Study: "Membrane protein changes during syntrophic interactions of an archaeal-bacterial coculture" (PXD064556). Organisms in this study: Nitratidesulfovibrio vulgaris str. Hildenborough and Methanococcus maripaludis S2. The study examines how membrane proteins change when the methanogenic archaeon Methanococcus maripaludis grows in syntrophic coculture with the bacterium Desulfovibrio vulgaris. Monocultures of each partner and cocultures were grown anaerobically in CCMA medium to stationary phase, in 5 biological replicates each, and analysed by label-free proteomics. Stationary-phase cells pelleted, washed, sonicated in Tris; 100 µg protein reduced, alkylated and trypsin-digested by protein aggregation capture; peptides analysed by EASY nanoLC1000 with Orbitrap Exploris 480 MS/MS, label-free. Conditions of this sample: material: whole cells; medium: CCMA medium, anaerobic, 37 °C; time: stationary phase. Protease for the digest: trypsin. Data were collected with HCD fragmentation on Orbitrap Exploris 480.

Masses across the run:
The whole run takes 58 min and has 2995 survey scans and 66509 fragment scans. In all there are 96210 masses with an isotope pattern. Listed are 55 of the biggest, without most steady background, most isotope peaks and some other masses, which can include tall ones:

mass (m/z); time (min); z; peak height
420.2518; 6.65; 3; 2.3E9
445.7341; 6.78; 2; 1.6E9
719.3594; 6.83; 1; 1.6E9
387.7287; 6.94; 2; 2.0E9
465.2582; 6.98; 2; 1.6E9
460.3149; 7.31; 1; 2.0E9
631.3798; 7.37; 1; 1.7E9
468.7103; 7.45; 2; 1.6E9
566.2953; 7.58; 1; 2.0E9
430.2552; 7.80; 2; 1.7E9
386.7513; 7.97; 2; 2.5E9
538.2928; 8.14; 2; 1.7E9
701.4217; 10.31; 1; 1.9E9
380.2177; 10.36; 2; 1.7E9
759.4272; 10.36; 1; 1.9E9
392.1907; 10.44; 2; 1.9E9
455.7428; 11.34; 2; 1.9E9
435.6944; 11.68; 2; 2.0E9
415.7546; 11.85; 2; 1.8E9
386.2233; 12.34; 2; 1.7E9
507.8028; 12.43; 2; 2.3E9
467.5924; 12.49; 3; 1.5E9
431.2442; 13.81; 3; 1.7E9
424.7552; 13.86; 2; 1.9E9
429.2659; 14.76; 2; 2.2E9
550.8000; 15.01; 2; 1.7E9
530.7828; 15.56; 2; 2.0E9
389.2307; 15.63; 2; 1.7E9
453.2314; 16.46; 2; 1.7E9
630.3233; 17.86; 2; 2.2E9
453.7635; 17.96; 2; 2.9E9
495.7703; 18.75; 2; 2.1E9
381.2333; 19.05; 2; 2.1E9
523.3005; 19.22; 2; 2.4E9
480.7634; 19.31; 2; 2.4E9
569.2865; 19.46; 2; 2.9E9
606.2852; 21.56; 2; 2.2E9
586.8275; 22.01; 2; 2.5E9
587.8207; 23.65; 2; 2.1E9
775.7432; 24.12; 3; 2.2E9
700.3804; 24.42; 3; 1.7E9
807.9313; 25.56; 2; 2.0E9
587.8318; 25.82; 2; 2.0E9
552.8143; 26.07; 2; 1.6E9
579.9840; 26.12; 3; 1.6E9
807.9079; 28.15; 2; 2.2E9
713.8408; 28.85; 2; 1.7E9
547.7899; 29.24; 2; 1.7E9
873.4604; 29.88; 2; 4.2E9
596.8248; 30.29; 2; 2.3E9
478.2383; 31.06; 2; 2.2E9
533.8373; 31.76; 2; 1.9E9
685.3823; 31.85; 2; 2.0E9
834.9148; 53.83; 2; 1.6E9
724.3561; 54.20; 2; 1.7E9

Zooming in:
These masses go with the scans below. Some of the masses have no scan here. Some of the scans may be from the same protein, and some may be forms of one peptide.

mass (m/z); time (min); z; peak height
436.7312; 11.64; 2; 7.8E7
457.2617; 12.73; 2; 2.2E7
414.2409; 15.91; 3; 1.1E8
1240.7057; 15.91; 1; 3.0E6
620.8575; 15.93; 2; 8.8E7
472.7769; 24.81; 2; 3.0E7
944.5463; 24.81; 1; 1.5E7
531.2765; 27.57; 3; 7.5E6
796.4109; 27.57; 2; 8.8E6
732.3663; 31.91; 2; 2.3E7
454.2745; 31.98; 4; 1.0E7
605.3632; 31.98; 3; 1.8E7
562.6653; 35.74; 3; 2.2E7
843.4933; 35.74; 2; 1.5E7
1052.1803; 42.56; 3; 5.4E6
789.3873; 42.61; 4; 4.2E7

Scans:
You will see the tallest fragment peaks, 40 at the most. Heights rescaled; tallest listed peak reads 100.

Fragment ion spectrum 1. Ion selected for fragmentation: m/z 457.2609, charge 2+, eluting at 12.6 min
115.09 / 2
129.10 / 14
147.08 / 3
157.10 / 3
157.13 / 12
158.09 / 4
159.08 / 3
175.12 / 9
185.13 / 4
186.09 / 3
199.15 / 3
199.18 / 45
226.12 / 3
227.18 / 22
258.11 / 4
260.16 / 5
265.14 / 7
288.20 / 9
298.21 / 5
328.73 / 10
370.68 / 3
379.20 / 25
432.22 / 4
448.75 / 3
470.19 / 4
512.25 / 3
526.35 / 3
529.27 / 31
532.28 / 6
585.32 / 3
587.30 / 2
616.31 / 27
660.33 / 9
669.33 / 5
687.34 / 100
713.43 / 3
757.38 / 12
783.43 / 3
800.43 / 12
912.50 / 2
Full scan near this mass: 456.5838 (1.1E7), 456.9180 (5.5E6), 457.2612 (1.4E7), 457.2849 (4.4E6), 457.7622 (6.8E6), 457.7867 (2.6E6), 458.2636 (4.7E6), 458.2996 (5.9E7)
Candidate sequences:
1. LLASPAGER, probability 0.99
Source protein: HD domain/sensory box protein (DVU_1020, Q72DA9, Nitratidesulfovibrio vulgaris)
Assigned peaks:
157.13 LA-CO internal
158.09 y1-NH3
159.08 AS internal
175.12 y1
185.13 LA internal
199.18 a2
226.12 PAG internal
227.18 b2
258.11 AGE internal
265.14 y5(2+)
298.21 b3
432.22 y4
512.25 y5-NH3
529.27 y5
616.31 y6
669.33 y7-H2O
687.34 y7
800.43 y8

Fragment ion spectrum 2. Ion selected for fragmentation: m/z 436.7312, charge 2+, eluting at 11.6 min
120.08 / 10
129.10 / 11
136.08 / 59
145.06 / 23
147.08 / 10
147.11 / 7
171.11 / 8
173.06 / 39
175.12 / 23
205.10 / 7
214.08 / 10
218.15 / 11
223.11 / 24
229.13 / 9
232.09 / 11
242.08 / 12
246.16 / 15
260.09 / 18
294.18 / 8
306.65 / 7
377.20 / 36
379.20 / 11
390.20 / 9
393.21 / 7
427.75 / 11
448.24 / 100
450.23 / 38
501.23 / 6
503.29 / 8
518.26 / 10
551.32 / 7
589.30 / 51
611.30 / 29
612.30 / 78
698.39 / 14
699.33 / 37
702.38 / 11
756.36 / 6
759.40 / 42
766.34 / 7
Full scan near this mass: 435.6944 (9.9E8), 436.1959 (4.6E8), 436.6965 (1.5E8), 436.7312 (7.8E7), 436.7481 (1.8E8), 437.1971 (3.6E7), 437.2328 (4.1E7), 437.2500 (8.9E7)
Candidate sequences:
1. SSFKEFK, probability 0.90
Source protein: Menaquinone reductase, iron-sulfur cluster-binding subunit (qrcC, Q72E85, Nitratidesulfovibrio vulgaris)
Assigned peaks:
120.08 immonium F
129.10 y1-H2O
147.08 a2
147.11 y1
294.18 y2
393.21 y6(2+)
450.23 b4
551.32 y4
698.39 y5
Another precursor seems to contribute: DGSYAMAR, charge 2, m/z 435.69; its peaks: b2 173.06, y1 175.12, y2 246.16, b3 260.09, y3 377.20, y4 448.24, y5 611.30

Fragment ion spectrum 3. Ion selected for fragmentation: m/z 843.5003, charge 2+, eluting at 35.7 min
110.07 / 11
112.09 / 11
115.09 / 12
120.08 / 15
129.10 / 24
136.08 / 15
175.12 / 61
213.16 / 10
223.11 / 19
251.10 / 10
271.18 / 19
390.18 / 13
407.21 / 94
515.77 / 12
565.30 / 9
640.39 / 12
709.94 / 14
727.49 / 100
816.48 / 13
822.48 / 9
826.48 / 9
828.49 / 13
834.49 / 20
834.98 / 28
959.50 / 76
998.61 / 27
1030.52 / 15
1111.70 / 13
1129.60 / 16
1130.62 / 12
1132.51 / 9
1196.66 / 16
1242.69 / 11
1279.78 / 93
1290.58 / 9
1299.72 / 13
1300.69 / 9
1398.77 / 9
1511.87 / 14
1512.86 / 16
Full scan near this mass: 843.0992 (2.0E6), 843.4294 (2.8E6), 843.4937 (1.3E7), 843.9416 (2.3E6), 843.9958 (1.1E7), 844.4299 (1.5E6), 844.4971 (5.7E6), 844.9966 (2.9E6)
Candidate sequences:
1. SYRPALGVDAVIGVLR, probability 0.90
Source protein: HD domain/sensory box protein (DVU_1020, Q72DA9, Nitratidesulfovibrio vulgaris)
Assigned peaks:
112.09 immonium R-NH3
136.08 immonium Y
175.12 y1
213.16 VI internal
223.11 a2
251.10 b2
271.18 y2-NH3
390.18 b3-NH3
407.21 b3
515.77 b10(2+)
565.30 b11(2+)
640.39 y13(2+)
709.94 y14-NH3(2+)
727.49 y7
834.49 precursor-H2O(2+)
834.98 precursor-NH3(2+)
959.50 b9
998.61 y10
1030.52 b10
1111.70 y11
1129.60 b11
1242.69 b12
1279.78 y13
1299.72 b13
1398.77 b14
1511.87 b15

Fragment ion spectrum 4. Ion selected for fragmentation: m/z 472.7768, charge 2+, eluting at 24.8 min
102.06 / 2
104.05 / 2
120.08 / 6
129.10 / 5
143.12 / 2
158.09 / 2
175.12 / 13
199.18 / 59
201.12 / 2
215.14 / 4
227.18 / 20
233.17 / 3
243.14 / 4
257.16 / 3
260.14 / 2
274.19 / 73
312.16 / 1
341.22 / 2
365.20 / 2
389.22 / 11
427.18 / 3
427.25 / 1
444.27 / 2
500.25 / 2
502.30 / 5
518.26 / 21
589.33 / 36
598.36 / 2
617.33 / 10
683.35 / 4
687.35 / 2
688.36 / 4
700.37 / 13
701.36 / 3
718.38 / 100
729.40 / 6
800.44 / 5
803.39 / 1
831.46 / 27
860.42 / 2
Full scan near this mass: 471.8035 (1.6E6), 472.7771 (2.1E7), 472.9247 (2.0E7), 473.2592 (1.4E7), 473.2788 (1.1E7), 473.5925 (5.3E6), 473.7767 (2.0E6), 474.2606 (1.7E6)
Candidate sequences:
1. LLESLDVR, probability 0.99
Source protein: HD domain/sensory box protein (DVU_1020, Q72DA9, Nitratidesulfovibrio vulgaris)
Assigned peaks:
102.06 immonium E
158.09 y1-NH3
175.12 y1
199.18 a2
201.12 SL internal
215.14 LE-CO internal
227.18 b2
243.14 LE internal
257.16 y2-NH3
274.19 y2
389.22 y3
502.30 y4
589.33 y5
700.37 y6-H2O
718.38 y6
831.46 y7
Another precursor seems to contribute: MKALLGDAVEDVR, charge 3, m/z 472.93; its peaks: b2 260.14, b4 444.27, y4 518.26, y5 617.33, y6 688.36, b7 729.40, b8 800.44, y7 803.39, y8 860.42

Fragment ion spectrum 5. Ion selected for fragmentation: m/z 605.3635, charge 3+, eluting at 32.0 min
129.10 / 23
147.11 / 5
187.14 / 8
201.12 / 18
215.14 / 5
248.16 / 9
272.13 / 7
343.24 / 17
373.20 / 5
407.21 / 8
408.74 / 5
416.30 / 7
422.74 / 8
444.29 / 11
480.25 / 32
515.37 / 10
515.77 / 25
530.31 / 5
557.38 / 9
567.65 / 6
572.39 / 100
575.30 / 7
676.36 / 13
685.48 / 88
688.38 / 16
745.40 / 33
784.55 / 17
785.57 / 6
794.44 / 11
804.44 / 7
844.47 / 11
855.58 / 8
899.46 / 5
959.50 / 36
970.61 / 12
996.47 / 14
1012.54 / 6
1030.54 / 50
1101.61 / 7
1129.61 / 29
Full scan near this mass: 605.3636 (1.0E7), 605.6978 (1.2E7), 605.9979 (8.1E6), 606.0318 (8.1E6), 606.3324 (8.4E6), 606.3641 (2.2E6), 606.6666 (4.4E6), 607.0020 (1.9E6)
Compared with scan 3, the neutral mass is about 128.08 Da heavier. Shared peaks include scan 3's b3, b9, b10, b10(2+) and b11. Shifted by that mass: scan 3's y7 to 855.58 (y8 here).
Candidate sequences:
1. SYRPALGVDAVIGVLRK, probability 0.99
Source protein: HD domain/sensory box protein (DVU_1020, Q72DA9, Nitratidesulfovibrio vulgaris)
Assigned peaks:
129.10 y1-H2O
147.11 y1
272.13 GVD internal
343.24 y6(2+)
373.20 b7(2+)
407.21 b3
416.30 y3
422.74 b8(2+)
480.25 b9(2+)
515.37 y4
515.77 b10(2+)
572.39 y5
575.30 b5
685.48 y6
688.38 b6
745.40 b7
784.55 y7
844.47 b8
855.58 y8
959.50 b9
970.61 y9
1030.54 b10
1101.61 a11
1129.61 b11
Another precursor seems to contribute: DLGDKLDAALKADIETK, charge 3, m/z 606.00; its peaks: y2 248.16, y6 676.36, y7 804.44, b9 899.46, b10 1012.54

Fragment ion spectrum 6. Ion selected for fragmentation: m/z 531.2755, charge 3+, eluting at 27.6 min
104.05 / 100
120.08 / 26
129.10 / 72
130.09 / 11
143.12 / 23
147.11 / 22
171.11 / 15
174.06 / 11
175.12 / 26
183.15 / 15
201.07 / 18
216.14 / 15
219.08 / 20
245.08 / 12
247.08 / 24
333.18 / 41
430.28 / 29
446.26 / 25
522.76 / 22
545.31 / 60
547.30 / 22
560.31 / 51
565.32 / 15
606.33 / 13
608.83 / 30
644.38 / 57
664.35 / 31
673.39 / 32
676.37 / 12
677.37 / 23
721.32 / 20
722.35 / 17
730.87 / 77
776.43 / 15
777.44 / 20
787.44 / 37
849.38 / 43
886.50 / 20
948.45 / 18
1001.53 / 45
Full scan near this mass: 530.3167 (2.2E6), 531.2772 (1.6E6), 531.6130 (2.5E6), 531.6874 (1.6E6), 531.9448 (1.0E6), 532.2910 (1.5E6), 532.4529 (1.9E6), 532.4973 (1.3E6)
Candidate sequences:
1. KEGGSFDAGVVDALAR, probability 0.90
Source protein: HD domain/sensory box protein (DVU_1020, Q72DA9, Nitratidesulfovibrio vulgaris)
Assigned peaks:
120.08 immonium F
175.12 y1
430.28 y4
545.31 y5
644.38 y6
721.32 b7
849.38 b9
948.45 b10

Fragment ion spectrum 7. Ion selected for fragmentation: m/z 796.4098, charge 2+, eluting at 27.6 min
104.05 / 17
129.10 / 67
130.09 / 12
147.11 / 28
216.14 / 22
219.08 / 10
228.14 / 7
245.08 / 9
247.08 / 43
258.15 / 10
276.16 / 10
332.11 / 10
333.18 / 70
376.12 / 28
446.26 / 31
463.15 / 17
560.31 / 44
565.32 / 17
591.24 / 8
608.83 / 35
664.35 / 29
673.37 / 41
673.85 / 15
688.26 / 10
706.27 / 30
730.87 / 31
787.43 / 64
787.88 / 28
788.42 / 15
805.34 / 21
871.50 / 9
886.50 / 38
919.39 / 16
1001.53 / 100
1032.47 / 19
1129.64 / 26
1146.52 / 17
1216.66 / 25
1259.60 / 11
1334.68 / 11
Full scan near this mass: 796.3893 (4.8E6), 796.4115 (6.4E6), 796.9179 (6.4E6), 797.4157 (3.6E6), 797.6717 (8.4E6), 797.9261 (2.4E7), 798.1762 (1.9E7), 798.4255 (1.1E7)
Candidate sequences:
1. KEGGSFDAGVVDALAR, probability 0.60
2. none of these, probability 0.40
Source protein: HD domain/sensory box protein (DVU_1020, Q72DA9, Nitratidesulfovibrio vulgaris), if the peptide is right
Assigned peaks:
258.15 b2
787.88 precursor-NH3(2+)
871.50 y9
1334.68 y14

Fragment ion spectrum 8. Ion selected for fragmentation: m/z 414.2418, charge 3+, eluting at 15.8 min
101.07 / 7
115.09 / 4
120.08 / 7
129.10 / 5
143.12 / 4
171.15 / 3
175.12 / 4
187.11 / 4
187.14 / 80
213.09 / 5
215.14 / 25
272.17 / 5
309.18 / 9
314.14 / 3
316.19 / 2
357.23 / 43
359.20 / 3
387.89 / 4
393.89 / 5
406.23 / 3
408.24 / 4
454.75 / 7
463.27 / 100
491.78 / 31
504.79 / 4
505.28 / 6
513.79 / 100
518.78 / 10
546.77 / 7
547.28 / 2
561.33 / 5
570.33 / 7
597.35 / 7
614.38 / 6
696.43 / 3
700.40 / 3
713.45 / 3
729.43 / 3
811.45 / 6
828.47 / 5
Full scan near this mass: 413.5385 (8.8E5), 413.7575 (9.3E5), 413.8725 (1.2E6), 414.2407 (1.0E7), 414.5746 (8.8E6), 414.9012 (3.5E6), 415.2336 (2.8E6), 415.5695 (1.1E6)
Candidate sequences:
1. TLTPDVSVRPR, probability 0.99
Source protein: Menaquinone reductase, iron-sulfur cluster-binding subunit (qrcC, Q72E85, Nitratidesulfovibrio vulgaris)
Assigned peaks:
175.12 y1
187.11 VS internal
187.14 a2
213.09 PD internal
215.14 b2
272.17 y2
309.18 y8(3+)
314.14 TPD internal
316.19 b3
357.23 y6(2+)
406.23 y7-NH3(2+)
408.24 precursor-H2O(3+)
454.75 y8-NH3(2+)
463.27 y8(2+)
504.79 y9-H2O(2+)
505.28 y9-NH3(2+)
513.79 y9(2+)
561.33 y10-H2O(2+)
570.33 y10(2+)
597.35 y5-NH3
614.38 y5
713.45 y6
811.45 y7-NH3
828.47 y7

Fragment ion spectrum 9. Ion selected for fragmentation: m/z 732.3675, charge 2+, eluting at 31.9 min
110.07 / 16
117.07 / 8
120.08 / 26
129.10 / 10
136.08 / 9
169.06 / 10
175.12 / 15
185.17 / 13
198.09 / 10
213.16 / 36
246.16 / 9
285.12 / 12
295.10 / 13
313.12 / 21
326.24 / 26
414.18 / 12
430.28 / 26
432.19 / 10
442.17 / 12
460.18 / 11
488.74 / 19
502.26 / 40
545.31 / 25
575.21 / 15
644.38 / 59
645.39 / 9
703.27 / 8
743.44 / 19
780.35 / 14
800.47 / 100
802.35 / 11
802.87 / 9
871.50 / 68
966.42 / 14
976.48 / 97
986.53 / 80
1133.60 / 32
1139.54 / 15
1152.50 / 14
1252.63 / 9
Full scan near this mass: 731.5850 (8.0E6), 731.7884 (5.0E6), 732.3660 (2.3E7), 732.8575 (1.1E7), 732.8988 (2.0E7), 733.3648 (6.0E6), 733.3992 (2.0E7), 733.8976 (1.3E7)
Against scan 6, this peptide measures about 128.08 Da lighter. Recurring here: that scan's y1, y4, y5 and y6.
Candidate sequences:
1. EGGSFDAGVVDALAR, probability 0.99
Source protein: HD domain/sensory box protein (DVU_1020, Q72DA9, Nitratidesulfovibrio vulgaris)
Assigned peaks:
120.08 immonium F
169.06 b2-H2O
175.12 y1
246.16 y2
313.12 b4-H2O
430.28 y4
460.18 b5-H2O
545.31 y5
575.21 b6-H2O
644.38 y6
703.27 b8-H2O
743.44 y7
800.47 y8
871.50 y9
986.53 y10
1133.60 y11
Another precursor seems to contribute: VLLYPVYDPETR, charge 2, m/z 732.89; its peaks: b2 213.16, b3 326.24, y4 502.26, y6 780.35, y8 976.48, y9 1139.54, y10 1252.63

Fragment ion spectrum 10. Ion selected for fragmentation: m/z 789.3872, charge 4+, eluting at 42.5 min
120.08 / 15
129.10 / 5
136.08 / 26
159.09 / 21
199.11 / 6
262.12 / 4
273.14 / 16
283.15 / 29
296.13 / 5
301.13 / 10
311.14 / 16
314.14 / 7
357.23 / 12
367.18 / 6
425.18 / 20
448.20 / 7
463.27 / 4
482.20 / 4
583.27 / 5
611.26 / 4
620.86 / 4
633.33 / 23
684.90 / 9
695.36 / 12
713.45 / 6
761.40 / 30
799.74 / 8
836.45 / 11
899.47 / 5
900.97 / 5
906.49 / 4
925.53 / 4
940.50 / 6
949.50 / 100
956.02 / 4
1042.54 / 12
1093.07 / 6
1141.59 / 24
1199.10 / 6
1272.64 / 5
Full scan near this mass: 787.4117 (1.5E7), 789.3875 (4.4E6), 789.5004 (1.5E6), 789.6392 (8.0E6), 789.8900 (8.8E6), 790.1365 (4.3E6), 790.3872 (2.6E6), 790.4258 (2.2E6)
Against scan 8, this peptide measures about 1913.82 Da heavier. Recurring here: that scan's y6, y6(2+) and y8(2+).
Candidate sequences:
1. YFNWFDPTWPEGMDKTLTPDVSVRPR, probability 0.99
Source protein: Menaquinone reductase, iron-sulfur cluster-binding subunit (qrcC, Q72E85, Nitratidesulfovibrio vulgaris)
Assigned peaks:
120.08 immonium F
136.08 immonium Y
159.09 immonium W
199.11 PT internal
262.12 FN internal
273.14 NW-CO internal
283.15 a2
296.13 DPT-H2O internal
301.13 NW internal
311.14 b2
314.14 DPT internal
357.23 y6(2+)
425.18 b3
448.20 FNW internal
463.27 y8(2+)
583.27 a4
611.26 b4
620.86 y11(2+)
633.33 y17(3+)
684.90 y12(2+)
695.36 y18(3+)
713.45 y6
761.40 y20(3+)
799.74 y21(3+)
836.45 y15(2+)
900.97 y16(2+)
925.53 y8
940.50 y17-H2O(2+)
949.50 y17(2+)
1042.54 y18(2+)
1093.07 y19(2+)
1141.59 y20(2+)
1199.10 y21(2+)
1272.64 y22(2+)

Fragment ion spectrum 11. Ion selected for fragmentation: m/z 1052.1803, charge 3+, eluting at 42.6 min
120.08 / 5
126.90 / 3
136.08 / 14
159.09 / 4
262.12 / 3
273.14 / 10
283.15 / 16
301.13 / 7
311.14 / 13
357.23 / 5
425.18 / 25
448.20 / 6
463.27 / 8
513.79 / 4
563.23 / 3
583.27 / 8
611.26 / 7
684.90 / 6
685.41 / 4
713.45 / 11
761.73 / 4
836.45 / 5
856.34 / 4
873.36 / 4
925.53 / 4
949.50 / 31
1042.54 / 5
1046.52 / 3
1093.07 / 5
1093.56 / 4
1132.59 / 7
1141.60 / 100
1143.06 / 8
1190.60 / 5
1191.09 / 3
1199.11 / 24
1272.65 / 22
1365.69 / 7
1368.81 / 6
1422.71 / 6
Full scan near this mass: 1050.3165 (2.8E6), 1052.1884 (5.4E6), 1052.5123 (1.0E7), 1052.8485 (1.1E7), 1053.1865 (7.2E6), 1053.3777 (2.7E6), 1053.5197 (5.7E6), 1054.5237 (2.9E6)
The same neutral mass as scan 10, at another charge and at about the same time. Recurring here: scan 10's y12(2+), y15(2+), y17(2+), y18(2+), y19(2+), y20(2+), y21(2+) and y22(2+).
Candidate sequences:
1. YFNWFDPTWPEGMDKTLTPDVSVRPR, probability 0.99
Source protein: Menaquinone reductase, iron-sulfur cluster-binding subunit (qrcC, Q72E85, Nitratidesulfovibrio vulgaris)
Assigned peaks:
120.08 immonium F
136.08 immonium Y
159.09 immonium W
262.12 FN internal
273.14 NW-CO internal
283.15 a2
301.13 NW internal
311.14 b2
357.23 y6(2+)
425.18 b3
448.20 FNW internal
463.27 y8(2+)
513.79 y9(2+)
563.23 NWFD internal
583.27 a4
611.26 b4
684.90 y12(2+)
713.45 y6
836.45 y15(2+)
856.34 b6-NH3
873.36 b6
925.53 y8
949.50 y17(2+)
1042.54 y18(2+)
1093.07 y19(2+)
1132.59 y20-H2O(2+)
1141.60 y20(2+)
1190.60 y21-NH3(2+)
1199.11 y21(2+)
1272.65 y22(2+)
1365.69 y23(2+)
1368.81 y12
1422.71 y24(2+)

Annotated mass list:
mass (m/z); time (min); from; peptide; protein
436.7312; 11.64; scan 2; SSFKEFK; qrcC
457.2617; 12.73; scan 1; LLASPAGER; HD domain/sensory box protein (Q72DA9)
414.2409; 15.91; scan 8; TLTPDVSVRPR; qrcC
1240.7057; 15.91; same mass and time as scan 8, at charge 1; TLTPDVSVRPR; qrcC
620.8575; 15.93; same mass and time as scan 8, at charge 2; TLTPDVSVRPR; qrcC
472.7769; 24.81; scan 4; LLESLDVR; HD domain/sensory box protein (Q72DA9)
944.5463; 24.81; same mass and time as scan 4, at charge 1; LLESLDVR; HD domain/sensory box protein (Q72DA9)
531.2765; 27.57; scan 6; KEGGSFDAGVVDALAR; HD domain/sensory box protein (Q72DA9)
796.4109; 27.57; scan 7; KEGGSFDAGVVDALAR (uncertain); HD domain/sensory box protein (Q72DA9), if the peptide is right
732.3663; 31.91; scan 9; EGGSFDAGVVDALAR; HD domain/sensory box protein (Q72DA9)
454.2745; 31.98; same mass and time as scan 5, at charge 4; SYRPALGVDAVIGVLRK; HD domain/sensory box protein (Q72DA9)
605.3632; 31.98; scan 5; SYRPALGVDAVIGVLRK; HD domain/sensory box protein (Q72DA9)
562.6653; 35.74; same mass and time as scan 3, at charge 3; SYRPALGVDAVIGVLR; HD domain/sensory box protein (Q72DA9)
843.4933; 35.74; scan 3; SYRPALGVDAVIGVLR; HD domain/sensory box protein (Q72DA9)
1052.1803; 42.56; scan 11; YFNWFDPTWPEGMDKTLTPDVSVRPR; qrcC
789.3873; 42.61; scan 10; YFNWFDPTWPEGMDKTLTPDVSVRPR; qrcC

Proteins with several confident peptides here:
- Scans 1, 3, 4, 5, 6 and 9: 6 peptides of HD domain/sensory box protein (DVU_1020, Q72DA9, Nitratidesulfovibrio vulgaris). These scans cover residues 651-699 of its 701 residues. Scan 7 may belong here too.
- Scans 2, 8, 10 and 11: 3 peptides of Menaquinone reductase, iron-sulfur cluster-binding subunit (qrcC, Q72E85, Nitratidesulfovibrio vulgaris). These scans cover residues 2-8 and 124-149 of its 255 residues.